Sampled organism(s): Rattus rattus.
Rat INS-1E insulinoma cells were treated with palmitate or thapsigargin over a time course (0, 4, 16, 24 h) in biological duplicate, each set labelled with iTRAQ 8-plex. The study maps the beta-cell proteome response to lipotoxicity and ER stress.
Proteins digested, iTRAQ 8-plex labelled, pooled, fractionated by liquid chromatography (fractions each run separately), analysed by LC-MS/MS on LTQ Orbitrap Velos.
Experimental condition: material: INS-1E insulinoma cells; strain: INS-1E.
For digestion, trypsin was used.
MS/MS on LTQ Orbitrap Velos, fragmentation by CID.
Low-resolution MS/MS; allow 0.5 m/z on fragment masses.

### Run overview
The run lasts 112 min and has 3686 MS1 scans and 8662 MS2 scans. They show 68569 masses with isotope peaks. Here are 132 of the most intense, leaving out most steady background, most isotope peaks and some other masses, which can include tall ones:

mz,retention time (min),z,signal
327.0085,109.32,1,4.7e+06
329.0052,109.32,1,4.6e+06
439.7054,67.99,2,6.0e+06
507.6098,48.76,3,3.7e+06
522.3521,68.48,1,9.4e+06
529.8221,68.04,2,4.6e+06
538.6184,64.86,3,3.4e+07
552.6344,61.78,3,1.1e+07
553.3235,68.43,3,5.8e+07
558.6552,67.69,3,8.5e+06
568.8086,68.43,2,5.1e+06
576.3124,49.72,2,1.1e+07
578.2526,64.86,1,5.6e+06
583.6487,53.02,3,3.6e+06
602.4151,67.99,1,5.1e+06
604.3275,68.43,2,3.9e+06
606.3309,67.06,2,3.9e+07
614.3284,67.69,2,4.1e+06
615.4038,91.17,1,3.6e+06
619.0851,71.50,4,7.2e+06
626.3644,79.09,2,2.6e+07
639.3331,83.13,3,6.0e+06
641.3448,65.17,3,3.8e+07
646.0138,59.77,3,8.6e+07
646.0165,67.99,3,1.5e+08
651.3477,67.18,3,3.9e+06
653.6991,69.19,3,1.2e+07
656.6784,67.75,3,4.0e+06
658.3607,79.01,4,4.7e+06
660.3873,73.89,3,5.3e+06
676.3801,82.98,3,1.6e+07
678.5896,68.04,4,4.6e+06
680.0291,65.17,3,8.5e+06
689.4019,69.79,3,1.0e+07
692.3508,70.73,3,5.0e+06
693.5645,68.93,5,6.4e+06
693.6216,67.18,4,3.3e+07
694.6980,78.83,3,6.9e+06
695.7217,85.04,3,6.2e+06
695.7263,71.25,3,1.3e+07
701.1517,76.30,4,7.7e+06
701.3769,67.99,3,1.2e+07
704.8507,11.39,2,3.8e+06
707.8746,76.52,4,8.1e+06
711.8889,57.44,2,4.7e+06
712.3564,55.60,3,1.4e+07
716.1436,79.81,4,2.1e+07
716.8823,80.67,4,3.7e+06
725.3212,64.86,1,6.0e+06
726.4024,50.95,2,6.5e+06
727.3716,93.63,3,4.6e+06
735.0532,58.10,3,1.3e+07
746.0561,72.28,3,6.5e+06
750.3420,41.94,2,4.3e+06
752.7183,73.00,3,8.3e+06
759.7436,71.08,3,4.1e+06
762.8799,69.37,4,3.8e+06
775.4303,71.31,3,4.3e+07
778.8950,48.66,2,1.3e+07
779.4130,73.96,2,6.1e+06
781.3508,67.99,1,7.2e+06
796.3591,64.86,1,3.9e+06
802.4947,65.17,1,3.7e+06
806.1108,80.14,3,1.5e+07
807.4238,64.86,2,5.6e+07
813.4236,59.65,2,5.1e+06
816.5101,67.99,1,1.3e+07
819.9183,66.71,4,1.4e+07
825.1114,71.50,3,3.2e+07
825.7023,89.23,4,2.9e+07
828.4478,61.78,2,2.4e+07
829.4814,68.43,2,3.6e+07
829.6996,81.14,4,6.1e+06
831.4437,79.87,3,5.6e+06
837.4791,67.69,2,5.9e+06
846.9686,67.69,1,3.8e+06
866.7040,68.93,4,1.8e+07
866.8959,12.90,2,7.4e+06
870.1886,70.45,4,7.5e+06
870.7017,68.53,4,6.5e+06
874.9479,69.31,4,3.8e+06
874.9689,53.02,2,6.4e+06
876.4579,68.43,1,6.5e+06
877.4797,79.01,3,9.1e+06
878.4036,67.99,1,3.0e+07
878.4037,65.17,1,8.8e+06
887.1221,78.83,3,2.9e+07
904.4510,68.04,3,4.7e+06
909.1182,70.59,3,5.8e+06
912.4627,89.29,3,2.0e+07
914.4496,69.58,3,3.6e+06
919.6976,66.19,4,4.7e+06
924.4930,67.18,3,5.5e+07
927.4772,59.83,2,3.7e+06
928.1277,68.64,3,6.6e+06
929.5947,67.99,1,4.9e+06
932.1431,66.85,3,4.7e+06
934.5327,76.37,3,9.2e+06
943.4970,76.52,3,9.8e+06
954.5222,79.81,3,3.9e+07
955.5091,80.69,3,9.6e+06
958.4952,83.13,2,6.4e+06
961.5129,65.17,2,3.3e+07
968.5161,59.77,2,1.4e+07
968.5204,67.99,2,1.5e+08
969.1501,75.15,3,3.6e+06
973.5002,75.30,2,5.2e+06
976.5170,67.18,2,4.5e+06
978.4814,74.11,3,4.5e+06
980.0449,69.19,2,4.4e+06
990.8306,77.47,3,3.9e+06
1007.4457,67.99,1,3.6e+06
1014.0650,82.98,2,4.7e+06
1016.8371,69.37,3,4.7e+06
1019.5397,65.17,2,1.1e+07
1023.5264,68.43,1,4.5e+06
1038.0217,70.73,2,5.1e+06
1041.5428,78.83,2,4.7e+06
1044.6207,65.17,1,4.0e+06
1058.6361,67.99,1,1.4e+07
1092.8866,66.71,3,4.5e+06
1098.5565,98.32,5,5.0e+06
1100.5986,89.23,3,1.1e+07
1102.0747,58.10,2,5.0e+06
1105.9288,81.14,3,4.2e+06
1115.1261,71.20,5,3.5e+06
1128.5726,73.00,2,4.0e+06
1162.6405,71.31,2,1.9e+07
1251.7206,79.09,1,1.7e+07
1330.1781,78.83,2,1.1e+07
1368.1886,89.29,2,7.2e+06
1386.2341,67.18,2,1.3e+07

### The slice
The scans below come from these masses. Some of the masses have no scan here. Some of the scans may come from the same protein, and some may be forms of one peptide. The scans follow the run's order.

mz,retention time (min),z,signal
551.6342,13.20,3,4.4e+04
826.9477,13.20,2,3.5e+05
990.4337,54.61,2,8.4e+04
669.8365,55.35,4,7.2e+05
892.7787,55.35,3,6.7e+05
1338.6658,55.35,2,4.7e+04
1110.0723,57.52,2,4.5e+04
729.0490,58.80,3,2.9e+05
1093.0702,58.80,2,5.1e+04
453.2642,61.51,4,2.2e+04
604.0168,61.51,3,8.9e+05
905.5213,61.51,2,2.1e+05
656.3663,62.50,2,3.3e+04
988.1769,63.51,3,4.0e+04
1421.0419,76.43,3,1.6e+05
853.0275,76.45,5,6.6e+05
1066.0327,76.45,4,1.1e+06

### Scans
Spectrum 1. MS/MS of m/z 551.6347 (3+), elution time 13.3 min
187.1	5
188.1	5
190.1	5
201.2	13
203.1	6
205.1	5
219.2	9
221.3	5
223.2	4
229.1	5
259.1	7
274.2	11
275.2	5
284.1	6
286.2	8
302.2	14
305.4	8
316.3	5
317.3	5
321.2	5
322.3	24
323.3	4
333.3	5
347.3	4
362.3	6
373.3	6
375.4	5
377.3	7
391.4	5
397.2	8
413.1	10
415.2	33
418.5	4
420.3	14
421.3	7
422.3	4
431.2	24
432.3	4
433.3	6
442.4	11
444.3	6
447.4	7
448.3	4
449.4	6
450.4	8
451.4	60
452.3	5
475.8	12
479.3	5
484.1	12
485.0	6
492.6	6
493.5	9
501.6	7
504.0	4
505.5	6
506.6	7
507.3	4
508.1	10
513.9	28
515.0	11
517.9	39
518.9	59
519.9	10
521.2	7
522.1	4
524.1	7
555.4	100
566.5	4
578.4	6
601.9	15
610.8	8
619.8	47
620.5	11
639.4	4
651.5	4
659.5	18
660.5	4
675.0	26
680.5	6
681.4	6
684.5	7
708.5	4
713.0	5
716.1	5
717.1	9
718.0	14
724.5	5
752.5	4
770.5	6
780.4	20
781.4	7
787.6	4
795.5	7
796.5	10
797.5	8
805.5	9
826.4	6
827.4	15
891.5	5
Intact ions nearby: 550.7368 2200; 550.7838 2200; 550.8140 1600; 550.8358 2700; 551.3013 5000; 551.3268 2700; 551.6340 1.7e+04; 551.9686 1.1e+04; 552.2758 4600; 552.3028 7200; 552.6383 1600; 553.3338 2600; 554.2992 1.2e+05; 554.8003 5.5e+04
Likeliest peptide: [+42.0106]-ADGEEPEK[+304.2054]K[+304.2054] 85%
Interpreted peaks: 201.2 = a(2)+, 229.1 = b(2)+, 286.2 = b(3)+, 415.2 = b(4)+, 442.4 = y(2)++, 451.4 = y(1)+, 452.3 = y(1)+ 13C, 475.8 = y(7)+++, 555.4 = y(4)++, 601.9 = b(8)++, 619.8 = y(5)++

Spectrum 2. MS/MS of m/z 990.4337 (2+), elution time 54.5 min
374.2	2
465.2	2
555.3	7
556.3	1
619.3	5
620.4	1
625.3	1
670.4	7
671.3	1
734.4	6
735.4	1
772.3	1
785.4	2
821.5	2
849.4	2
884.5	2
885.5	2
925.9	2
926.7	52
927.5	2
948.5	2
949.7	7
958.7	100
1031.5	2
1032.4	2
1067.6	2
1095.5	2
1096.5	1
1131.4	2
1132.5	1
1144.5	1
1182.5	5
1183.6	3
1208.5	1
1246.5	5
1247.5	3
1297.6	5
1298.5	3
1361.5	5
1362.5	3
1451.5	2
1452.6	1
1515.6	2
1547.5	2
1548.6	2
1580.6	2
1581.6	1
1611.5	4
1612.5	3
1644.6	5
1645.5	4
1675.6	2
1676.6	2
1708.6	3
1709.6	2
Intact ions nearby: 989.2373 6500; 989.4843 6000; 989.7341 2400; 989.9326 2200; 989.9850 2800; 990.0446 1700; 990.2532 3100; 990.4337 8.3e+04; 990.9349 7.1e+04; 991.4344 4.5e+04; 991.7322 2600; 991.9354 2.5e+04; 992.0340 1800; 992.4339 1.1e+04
Likeliest peptide: [+304.2054]-C[+57.0215]C[+57.0215]M[+15.9949]LFVDDM[+15.9949]AEPR 90%
Interpreted peaks: 465.2 = b(1)+, 619.3 = y(5)+, 620.4 = y(5)+ 13C, 734.4 = y(6)+, 735.4 = y(6)+ 13C, 849.4 = y(7)+, 885.5 = b(4)+, 1032.4 = b(5)+, 1095.5 = y(9)+, 1096.5 = y(9)+ 13C, 1131.4 = b(6)+, 1132.5 = b(6)+ 13C, 1246.5 = b(7)+, 1247.5 = b(7)+ 13C, 1361.5 = b(8)+, 1362.5 = b(8)+ 13C, 1708.6 = b(11)+, 1709.6 = b(11)+ 13C

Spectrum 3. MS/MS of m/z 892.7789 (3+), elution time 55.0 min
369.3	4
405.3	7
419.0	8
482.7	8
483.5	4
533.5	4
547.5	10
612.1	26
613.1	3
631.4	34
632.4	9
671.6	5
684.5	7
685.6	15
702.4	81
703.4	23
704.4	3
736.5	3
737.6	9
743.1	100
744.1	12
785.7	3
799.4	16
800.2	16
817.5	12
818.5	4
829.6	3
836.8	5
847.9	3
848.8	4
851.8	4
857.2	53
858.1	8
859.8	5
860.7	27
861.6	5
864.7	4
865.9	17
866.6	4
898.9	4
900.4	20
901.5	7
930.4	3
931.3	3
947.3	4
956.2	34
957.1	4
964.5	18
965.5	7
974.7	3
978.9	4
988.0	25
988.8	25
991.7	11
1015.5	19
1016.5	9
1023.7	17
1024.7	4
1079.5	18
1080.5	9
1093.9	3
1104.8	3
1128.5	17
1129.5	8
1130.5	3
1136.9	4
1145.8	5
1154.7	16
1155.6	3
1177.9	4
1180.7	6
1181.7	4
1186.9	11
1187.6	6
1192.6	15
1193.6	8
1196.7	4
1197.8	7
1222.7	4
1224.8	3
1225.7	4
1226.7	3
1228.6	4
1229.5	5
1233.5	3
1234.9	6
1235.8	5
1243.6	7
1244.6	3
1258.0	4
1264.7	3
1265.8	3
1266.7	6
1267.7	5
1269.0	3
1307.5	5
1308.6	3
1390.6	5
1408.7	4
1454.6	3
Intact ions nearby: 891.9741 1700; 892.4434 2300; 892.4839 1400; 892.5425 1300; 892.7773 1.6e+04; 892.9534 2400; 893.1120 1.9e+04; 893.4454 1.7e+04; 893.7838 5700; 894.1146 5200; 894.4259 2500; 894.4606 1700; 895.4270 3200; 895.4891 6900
Likeliest peptide: [+304.2054]-K[+304.2054]VQEEFDIDM[+15.9949]DAPETER 99%
Interpreted peaks: 405.3 = y(3)+, 547.5 = b(4)++, 612.1 = b(5)++, 631.4 = y(5)+, 632.4 = y(5)+ 13C, 685.6 = b(6)++, 702.4 = y(6)+, 703.4 = y(6)+ 13C, 737.6 = b(1)+, 743.1 = b(7)++, 799.4 = y(7)-H2O+ or b(8)++, 817.5 = y(7)+, 818.5 = y(7)+ 13C, 836.8 = b(2)+, 857.2 = b(9)++ or y(14)++, 964.5 = y(8)+, 965.5 = y(8)+ 13C, 988.0 = b(11)++, 1023.7 = b(12)++, 1079.5 = y(9)+, 1080.5 = y(9)+ 13C, 1093.9 = b(4)+, 1192.6 = y(10)+, 1193.6 = y(10)+ 13C, 1222.7 = b(5)+

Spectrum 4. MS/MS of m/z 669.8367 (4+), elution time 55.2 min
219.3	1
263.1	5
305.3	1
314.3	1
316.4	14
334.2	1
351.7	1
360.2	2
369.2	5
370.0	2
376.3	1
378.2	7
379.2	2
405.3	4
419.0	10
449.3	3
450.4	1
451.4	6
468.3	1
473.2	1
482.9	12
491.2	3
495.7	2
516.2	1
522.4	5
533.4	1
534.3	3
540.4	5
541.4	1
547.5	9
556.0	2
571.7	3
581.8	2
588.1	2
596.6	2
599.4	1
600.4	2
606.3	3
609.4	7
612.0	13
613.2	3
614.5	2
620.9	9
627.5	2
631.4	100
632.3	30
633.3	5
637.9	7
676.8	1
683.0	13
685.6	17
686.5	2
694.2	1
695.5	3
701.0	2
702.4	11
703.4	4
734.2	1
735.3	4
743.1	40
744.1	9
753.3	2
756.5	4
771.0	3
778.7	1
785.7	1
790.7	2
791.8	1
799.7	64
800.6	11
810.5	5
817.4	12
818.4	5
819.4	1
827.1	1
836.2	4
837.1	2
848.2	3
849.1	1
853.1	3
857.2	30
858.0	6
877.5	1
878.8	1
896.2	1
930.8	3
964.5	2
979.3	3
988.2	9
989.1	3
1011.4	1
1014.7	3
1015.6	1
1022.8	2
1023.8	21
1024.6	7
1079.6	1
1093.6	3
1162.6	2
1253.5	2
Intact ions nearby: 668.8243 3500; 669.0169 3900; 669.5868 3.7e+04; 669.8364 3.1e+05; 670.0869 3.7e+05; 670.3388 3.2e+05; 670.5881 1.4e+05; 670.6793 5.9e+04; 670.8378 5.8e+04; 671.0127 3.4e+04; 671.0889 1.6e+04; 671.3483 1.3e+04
The same neutral mass as scan 3, in a different charge state and at about the same time. The peaks in common include scan 3's b(6)++, b(7)++, b(11)++, b(12)++, y(3)+, y(5)+, y(6)+ and y(7)+.
Likeliest peptide: [+304.2054]-K[+304.2054]VQEEFDIDM[+15.9949]DAPETER 99%
Interpreted peaks: 316.4 = y(5)++, 405.3 = y(3)+, 419.0 = b(2)++, 482.9 = y(8)++ or b(3)++, 534.3 = y(4)+, 540.4 = y(9)++, 547.5 = b(4)++, 612.0 = b(5)++, 631.4 = y(5)+, 632.3 = y(5)+ 13C, 685.6 = b(6)++, 702.4 = y(6)+, 703.4 = y(6)+ 13C, 743.1 = b(7)++, 799.7 = b(8)++, 817.4 = y(7)+, 818.4 = y(7)+ 13C, 857.2 = b(9)++ or y(14)++, 930.8 = b(10)++, 988.2 = b(11)++, 1023.8 = b(12)++

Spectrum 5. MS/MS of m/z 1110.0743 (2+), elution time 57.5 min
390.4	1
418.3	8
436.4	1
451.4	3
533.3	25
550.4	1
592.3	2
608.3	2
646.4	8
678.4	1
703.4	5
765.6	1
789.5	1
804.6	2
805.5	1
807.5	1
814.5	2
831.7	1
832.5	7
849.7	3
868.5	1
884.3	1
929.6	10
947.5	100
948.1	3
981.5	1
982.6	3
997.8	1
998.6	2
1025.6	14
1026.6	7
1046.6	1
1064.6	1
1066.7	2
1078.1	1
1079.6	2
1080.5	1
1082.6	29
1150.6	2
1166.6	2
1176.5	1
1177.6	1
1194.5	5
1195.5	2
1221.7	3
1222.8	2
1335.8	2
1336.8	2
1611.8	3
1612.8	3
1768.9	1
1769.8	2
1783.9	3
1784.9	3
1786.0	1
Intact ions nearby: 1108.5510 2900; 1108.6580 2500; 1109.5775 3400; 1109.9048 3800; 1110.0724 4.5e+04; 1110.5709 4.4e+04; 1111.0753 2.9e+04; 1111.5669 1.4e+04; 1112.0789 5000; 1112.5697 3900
Likeliest peptide: not identified

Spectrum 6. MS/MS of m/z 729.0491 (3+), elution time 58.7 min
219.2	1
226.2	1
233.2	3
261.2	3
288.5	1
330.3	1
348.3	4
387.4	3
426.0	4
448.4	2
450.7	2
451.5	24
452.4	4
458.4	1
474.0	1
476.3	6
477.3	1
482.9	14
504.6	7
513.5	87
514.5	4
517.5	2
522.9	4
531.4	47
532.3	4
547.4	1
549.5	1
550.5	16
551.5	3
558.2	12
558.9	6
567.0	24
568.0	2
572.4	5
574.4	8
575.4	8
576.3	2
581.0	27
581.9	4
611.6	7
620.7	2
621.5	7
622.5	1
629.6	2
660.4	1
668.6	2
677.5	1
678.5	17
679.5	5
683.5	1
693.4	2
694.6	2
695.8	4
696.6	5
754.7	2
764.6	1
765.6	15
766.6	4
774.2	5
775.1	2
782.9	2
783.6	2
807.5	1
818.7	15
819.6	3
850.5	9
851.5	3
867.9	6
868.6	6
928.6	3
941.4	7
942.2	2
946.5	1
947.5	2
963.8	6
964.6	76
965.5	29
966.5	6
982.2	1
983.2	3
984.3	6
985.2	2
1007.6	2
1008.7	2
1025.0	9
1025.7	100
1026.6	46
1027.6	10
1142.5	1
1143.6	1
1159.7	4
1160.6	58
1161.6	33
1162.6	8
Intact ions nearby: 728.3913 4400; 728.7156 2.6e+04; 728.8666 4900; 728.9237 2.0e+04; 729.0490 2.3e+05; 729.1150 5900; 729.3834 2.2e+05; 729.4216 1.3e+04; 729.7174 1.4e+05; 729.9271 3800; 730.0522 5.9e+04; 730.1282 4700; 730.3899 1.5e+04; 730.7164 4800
Likeliest peptide: [+304.2054]-DGD[-18.0106]FENPVPYSGAVK[+304.2054] 65% / [+304.2054]-D[-18.0106]GDFENPVPYSGAVK[+304.2054] 20% / [+304.2054]-DGDFE[-18.0106]NPVPYSGAVK[+304.2054] 5%
Interpreted peaks (best match): 451.5 = y(1)+, 452.4 = y(1)+ 13C, 482.9 = b(6)++, 513.5 = y(7)++, 531.4 = b(7)++, 550.5 = y(2)+, 551.5 = y(2)+ 13C, 574.4 = b(3)+, 581.0 = b(8)++, 611.6 = y(9)++, 621.5 = y(3)+, 622.5 = y(3)+ 13C, 629.6 = b(9)++, 678.5 = y(4)+, 679.5 = y(4)+ 13C, 765.6 = y(5)+, 766.6 = y(5)+ 13C, 818.7 = b(13)++, 850.5 = b(5)+, 851.5 = b(5)+ 13C, 928.6 = y(6)+, 964.6 = b(6)+, 965.5 = b(6)+ 13C, 1025.7 = y(7)+, 1026.6 = y(7)+ 13C, 1160.6 = b(8)+, 1161.6 = b(8)+ 13C

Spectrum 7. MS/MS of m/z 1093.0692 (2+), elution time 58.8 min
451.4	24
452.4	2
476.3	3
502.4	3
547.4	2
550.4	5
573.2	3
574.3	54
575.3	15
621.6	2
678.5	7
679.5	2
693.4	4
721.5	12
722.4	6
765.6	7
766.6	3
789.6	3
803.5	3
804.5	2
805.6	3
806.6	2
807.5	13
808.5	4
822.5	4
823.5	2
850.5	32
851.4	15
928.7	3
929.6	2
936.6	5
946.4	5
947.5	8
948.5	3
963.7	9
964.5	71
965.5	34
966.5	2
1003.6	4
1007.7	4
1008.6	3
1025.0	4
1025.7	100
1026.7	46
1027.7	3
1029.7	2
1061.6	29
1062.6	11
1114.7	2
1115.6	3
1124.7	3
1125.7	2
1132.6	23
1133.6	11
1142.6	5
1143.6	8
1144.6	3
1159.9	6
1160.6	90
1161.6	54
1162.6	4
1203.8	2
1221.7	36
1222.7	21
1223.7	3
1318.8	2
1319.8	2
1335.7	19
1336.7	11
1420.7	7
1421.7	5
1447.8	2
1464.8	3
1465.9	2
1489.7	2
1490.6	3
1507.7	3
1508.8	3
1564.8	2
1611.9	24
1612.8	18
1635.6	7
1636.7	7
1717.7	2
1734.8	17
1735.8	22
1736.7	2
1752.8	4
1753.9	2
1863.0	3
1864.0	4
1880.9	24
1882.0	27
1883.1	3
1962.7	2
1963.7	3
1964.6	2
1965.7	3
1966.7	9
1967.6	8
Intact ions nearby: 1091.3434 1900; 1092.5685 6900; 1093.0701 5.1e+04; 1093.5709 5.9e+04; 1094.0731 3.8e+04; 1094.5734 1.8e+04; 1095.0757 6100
Likeliest peptide: [+304.2054]-DGD[-18.0106]FENPVPYSGAVK[+304.2054] 45% / [+304.2054]-D[-18.0106]GDFENPVPYSGAVK[+304.2054] 45%
Interpreted peaks (best match): 451.4 = y(1)+, 452.4 = y(1)+ 13C, 550.4 = y(2)+, 574.3 = b(3)+, 575.3 = b(3)+ 13C, 621.6 = y(3)+, 678.5 = y(4)+, 679.5 = y(4)+ 13C, 693.4 = a(4)+, 721.5 = b(4)+, 722.4 = b(4)+ 13C, 765.6 = y(5)+, 766.6 = y(5)+ 13C, 822.5 = a(5)+, 850.5 = b(5)+, 851.4 = b(5)+ 13C, 928.7 = y(6)+, 936.6 = a(6)+, 946.4 = b(6)-H2O+, 947.5 = b(6)-NH3+, 948.5 = b(6)-NH3+ 13C, 964.5 = b(6)+, 965.5 = b(6)+ 13C, 1007.7 = y(7)-H2O+, 1025.7 = y(7)+, 1026.7 = y(7)+ 13C, 1061.6 = b(7)+, 1062.6 = b(7)+ 13C, 1124.7 = y(8)+, 1125.7 = y(8)+ 13C, 1132.6 = a(8)+, 1142.6 = b(8)-H2O+, 1143.6 = b(8)-NH3+, 1144.6 = b(8)-NH3+ 13C, 1160.6 = b(8)+, 1161.6 = b(8)+ 13C, 1203.8 = y(9)-H2O+, 1221.7 = y(9)+, 1222.7 = y(9)+ 13C, 1318.8 = y(10)-NH3+, 1319.8 = y(10)-NH3+ 13C, 1335.7 = y(10)+, 1336.7 = y(10)+ 13C, 1420.7 = b(10)+, 1421.7 = b(10)+ 13C, 1447.8 = y(11)-NH3+, 1464.8 = y(11)+, 1465.9 = y(11)+ 13C, 1489.7 = b(11)-H2O+, 1507.7 = b(11)+, 1508.8 = b(11)+ 13C, 1564.8 = b(12)+, 1611.9 = y(12)+, 1612.8 = y(12)+ 13C, 1734.8 = b(14)+, 1735.8 = b(14)+ 13C

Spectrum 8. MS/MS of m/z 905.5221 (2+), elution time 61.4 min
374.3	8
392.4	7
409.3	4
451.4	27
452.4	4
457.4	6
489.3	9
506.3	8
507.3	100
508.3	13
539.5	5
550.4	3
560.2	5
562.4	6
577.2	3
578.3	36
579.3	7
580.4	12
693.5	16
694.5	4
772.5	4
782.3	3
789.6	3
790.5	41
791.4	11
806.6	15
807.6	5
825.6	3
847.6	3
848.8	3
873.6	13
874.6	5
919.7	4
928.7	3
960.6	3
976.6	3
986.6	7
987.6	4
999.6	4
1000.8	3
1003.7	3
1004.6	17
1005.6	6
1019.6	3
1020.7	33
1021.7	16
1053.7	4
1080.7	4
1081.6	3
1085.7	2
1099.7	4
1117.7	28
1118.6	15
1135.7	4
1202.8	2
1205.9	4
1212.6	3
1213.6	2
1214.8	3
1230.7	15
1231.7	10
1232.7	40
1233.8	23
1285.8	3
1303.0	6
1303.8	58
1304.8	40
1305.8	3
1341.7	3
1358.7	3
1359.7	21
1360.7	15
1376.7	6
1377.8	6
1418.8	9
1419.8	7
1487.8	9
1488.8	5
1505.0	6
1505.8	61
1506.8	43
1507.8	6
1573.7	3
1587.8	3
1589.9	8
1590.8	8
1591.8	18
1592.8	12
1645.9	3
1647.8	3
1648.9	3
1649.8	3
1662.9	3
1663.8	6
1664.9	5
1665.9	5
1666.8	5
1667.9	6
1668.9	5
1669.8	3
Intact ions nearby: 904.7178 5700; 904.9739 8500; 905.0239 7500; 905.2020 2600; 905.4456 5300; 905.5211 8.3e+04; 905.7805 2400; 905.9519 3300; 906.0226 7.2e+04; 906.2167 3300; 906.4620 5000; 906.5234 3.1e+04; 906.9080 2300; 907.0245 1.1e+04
Likeliest peptide: [+304.2054]-SDAPDTLLLEK[+304.2054] 99%
Interpreted peaks: 392.4 = b(1)+, 451.4 = y(1)+, 452.4 = y(1)+ 13C, 489.3 = b(2)-H2O+, 507.3 = b(2)+, 508.3 = b(2)+ 13C, 550.4 = a(3)+, 562.4 = y(2)-H2O+, 578.3 = b(3)+, 579.3 = b(3)+ 13C, 580.4 = y(2)+, 693.5 = y(3)+, 694.5 = y(3)+ 13C, 772.5 = b(5)-H2O+, 789.6 = y(4)-NH3+, 790.5 = b(5)+, 791.4 = b(5)+ 13C, 806.6 = y(4)+, 807.6 = y(4)+ 13C, 873.6 = b(6)-H2O+, 874.6 = b(6)-H2O+ 13C, 919.7 = y(5)+, 986.6 = b(7)-H2O+, 987.6 = b(7)-H2O+ 13C, 1003.7 = y(6)-NH3+, 1004.6 = b(7)+, 1005.6 = b(7)+ 13C, 1020.7 = y(6)+, 1021.7 = y(6)+ 13C, 1099.7 = b(8)-H2O+, 1117.7 = b(8)+, 1118.6 = b(8)+ 13C, 1135.7 = y(7)+, 1202.8 = a(9)+, 1214.8 = y(8)-H2O+, 1230.7 = b(9)+, 1231.7 = b(9)+ 13C, 1232.7 = y(8)+, 1233.8 = y(8)+ 13C, 1285.8 = y(9)-H2O+, 1303.8 = y(9)+, 1304.8 = y(9)+ 13C, 1341.7 = b(10)-H2O+, 1359.7 = b(10)+, 1360.7 = b(10)+ 13C, 1418.8 = y(10)+, 1419.8 = y(10)+ 13C

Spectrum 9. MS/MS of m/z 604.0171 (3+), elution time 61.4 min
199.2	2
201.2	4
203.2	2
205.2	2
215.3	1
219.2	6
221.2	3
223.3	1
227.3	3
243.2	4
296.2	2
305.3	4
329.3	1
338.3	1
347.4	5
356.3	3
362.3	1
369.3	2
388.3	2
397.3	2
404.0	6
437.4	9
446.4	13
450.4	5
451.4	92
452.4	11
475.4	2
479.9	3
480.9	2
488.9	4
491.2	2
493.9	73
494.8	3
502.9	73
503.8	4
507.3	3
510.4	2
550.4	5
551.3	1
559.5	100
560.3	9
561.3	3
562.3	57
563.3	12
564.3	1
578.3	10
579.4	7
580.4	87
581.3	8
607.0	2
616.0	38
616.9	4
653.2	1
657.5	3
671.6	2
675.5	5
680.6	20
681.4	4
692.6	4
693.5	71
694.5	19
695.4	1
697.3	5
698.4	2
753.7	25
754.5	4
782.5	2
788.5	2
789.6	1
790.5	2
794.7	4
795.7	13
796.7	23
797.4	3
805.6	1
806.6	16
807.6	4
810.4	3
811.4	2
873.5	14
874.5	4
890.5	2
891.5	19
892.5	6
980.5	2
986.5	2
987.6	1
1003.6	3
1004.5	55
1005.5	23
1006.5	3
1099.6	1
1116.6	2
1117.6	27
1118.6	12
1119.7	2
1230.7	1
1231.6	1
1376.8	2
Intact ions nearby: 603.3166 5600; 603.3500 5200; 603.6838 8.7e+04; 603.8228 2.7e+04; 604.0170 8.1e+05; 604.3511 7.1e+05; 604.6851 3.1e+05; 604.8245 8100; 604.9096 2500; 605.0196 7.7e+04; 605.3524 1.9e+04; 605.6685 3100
Same neutral mass as scan 8, at another charge and at about the same time. Recurring here: scan 8's b(3)+, b(7)+, b(8)+, b(9)+, y(1)+, y(2)+, y(3)+ and y(4)+.
Likeliest peptide: [+304.2054]-SDAPDTLLLEK[+304.2054] 99%
Interpreted peaks: 347.4 = y(3)++, 437.4 = b(6)-H2O++, 446.4 = b(6)++, 451.4 = y(1)+, 452.4 = y(1)+ 13C, 493.9 = b(7)-H2O++, 502.9 = b(7)++, 507.3 = b(2)+, 559.5 = b(8)++, 562.3 = y(2)-H2O+, 578.3 = b(3)+, 580.4 = y(2)+, 581.3 = y(2)+ 13C, 616.0 = b(9)++, 680.6 = b(10)++, 693.5 = y(3)+, 694.5 = y(3)+ 13C, 806.6 = y(4)+, 807.6 = y(4)+ 13C, 873.5 = b(6)-H2O+, 874.5 = b(6)-H2O+ 13C, 891.5 = b(6)+, 892.5 = b(6)+ 13C, 986.5 = b(7)-H2O+, 987.6 = b(7)-H2O+ 13C, 1003.6 = y(6)-NH3+, 1004.5 = b(7)+, 1005.5 = b(7)+ 13C, 1117.6 = b(8)+, 1118.6 = b(8)+ 13C, 1230.7 = b(9)+, 1231.6 = b(9)+ 13C

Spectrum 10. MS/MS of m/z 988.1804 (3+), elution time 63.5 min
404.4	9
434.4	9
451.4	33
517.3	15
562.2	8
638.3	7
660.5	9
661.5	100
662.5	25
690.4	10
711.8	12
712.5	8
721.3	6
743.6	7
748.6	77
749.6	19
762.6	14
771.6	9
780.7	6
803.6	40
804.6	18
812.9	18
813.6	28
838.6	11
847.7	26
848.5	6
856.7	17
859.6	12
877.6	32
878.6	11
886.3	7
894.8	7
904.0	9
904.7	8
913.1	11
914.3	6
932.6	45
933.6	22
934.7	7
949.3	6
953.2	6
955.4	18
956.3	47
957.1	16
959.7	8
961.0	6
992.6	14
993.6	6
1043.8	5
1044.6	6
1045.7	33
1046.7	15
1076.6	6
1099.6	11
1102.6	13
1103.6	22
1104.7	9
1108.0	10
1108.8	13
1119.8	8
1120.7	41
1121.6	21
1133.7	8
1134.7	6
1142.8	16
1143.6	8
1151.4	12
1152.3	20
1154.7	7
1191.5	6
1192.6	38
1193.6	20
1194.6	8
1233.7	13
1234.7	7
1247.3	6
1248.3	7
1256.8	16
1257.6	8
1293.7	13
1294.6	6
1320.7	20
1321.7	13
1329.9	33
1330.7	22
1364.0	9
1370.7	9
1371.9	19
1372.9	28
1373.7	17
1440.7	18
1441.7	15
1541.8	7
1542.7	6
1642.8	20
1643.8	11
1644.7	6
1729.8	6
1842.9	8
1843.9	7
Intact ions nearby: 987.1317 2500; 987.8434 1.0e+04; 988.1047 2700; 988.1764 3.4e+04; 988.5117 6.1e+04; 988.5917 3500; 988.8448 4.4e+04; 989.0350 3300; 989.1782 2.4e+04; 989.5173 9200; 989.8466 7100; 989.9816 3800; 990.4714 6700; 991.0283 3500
Likeliest peptide: [+304.2054]-EQQLELM[+15.9949]TM[+15.9949]TTSLQDESPLK[+304.2054] 99%
Interpreted peaks: 434.4 = b(1)+, 451.4 = y(1)+, 562.2 = b(2)+, 661.5 = y(3)+, 662.5 = y(3)+ 13C, 690.4 = b(3)+, 711.8 = y(10)++, 748.6 = y(4)+, 749.6 = y(4)+ 13C, 771.6 = b(10)++, 803.6 = b(4)+, 804.6 = b(4)+ 13C, 856.7 = b(12)-H2O++, 859.6 = y(5)-H2O+, 877.6 = y(5)+, 878.6 = y(5)+ 13C, 886.3 = y(13)++, 913.1 = b(13)-H2O++, 932.6 = b(5)+, 933.6 = b(5)+ 13C, 959.7 = y(14)++, 992.6 = y(6)+, 993.6 = y(6)+ 13C, 1043.8 = b(15)++, 1045.7 = b(6)+, 1046.7 = b(6)+ 13C, 1102.6 = y(7)-H2O+, 1103.6 = y(7)-NH3+, 1104.7 = y(7)-NH3+ 13C, 1108.0 = b(16)++, 1120.7 = y(7)+, 1121.6 = y(7)+ 13C, 1142.8 = b(17)-H2O++, 1192.6 = b(7)+, 1193.6 = b(7)+ 13C, 1233.7 = y(8)+, 1234.7 = y(8)+ 13C, 1256.8 = b(19)++, 1293.7 = b(8)+, 1294.6 = b(8)+ 13C, 1320.7 = y(9)+, 1321.7 = y(9)+ 13C, 1440.7 = b(9)+, 1441.7 = b(9)+ 13C, 1541.8 = b(10)+, 1542.7 = b(10)+ 13C, 1642.8 = b(11)+, 1643.8 = b(11)+ 13C, 1729.8 = b(12)+, 1842.9 = b(13)+, 1843.9 = b(13)+ 13C

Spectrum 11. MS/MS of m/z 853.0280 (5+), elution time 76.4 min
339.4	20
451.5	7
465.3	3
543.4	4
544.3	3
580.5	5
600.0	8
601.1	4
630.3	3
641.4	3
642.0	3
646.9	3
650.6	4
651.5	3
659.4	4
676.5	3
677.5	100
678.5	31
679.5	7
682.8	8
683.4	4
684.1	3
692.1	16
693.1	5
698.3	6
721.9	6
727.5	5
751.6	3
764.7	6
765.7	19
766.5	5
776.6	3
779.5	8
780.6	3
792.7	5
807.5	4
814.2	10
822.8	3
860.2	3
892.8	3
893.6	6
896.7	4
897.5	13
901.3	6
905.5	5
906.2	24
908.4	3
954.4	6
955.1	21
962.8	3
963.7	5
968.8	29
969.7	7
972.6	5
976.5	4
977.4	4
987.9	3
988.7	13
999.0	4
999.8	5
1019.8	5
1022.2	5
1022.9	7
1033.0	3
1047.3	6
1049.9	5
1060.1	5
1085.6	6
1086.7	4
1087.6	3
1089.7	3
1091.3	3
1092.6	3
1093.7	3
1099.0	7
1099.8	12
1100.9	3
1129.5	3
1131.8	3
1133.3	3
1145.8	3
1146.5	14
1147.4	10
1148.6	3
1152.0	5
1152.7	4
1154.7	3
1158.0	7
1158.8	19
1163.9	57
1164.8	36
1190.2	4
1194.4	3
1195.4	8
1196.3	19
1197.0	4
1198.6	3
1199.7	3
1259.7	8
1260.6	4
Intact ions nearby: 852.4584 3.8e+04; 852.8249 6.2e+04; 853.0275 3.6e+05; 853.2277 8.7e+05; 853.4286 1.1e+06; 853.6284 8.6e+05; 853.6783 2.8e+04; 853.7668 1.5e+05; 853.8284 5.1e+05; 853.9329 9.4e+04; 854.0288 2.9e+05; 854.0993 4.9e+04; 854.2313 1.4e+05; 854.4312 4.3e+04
Likeliest peptide: [+304.2054]-C[+57.0215]SEGSFLLTTFPRPVTVEPM[+15.9949]DQLDDEEGLPEK[+304.2054] 99%
Interpreted peaks: 339.4 = y(3)++, 465.3 = b(1)+, 580.5 = y(2)+, 600.0 = b(8)++, 677.5 = y(3)+, 678.5 = y(3)+ 13C, 968.8 = y(14)++, 976.5 = y(6)+, 1085.6 = b(7)+, 1086.7 = b(7)+ 13C, 1146.5 = y(27)+++, 1163.9 = b(18)++, 1198.6 = b(8)+

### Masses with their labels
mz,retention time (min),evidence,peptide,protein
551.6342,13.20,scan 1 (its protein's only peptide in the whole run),[+42.0106]-ADGEEPEK[+304.2054]K[+304.2054],Uba3 (rests on one peptide)
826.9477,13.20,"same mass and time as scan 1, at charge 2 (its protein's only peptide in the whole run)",[+42.0106]-ADGEEPEK[+304.2054]K[+304.2054],Uba3 (rests on one peptide)
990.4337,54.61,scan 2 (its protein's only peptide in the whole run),[+304.2054]-C[+57.0215]C[+57.0215]M[+15.9949]LFVDDM[+15.9949]AEPR,Ccar2 (rests on one peptide)
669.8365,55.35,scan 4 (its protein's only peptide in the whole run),[+304.2054]-K[+304.2054]VQEEFDIDM[+15.9949]DAPETER,Pcp4 (rests on one peptide)
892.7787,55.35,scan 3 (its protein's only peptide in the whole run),[+304.2054]-K[+304.2054]VQEEFDIDM[+15.9949]DAPETER,Pcp4 (rests on one peptide)
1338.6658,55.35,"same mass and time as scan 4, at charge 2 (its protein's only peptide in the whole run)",[+304.2054]-K[+304.2054]VQEEFDIDM[+15.9949]DAPETER,Pcp4 (rests on one peptide)
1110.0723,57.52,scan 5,unassigned,-
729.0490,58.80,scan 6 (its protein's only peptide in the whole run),[+304.2054]-DGD[-18.0106]FENPVPYSGAVK[+304.2054] (site uncertain),Erp29 (rests on one peptide)
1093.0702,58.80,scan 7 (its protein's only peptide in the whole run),[+304.2054]-DGD[-18.0106]FENPVPYSGAVK[+304.2054] (site uncertain),Erp29 (rests on one peptide)
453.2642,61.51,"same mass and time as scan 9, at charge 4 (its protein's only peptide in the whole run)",[+304.2054]-SDAPDTLLLEK[+304.2054],Rabggtb (rests on one peptide)
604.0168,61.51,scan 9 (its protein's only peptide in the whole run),[+304.2054]-SDAPDTLLLEK[+304.2054],Rabggtb (rests on one peptide)
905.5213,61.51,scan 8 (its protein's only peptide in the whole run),[+304.2054]-SDAPDTLLLEK[+304.2054],Rabggtb (rests on one peptide)
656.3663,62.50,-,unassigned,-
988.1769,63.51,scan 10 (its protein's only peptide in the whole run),[+304.2054]-EQQLELM[+15.9949]TM[+15.9949]TTSLQDESPLK[+304.2054],Trim59 (rests on one peptide)
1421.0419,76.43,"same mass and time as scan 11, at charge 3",[+304.2054]-C[+57.0215]SEGSFLLTTFPRPVTVEPM[+15.9949]DQLDDEEGLPEK[+304.2054],Nono
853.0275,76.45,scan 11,[+304.2054]-C[+57.0215]SEGSFLLTTFPRPVTVEPM[+15.9949]DQLDDEEGLPEK[+304.2054],Nono
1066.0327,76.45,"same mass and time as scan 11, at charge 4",[+304.2054]-C[+57.0215]SEGSFLLTTFPRPVTVEPM[+15.9949]DQLDDEEGLPEK[+304.2054],Nono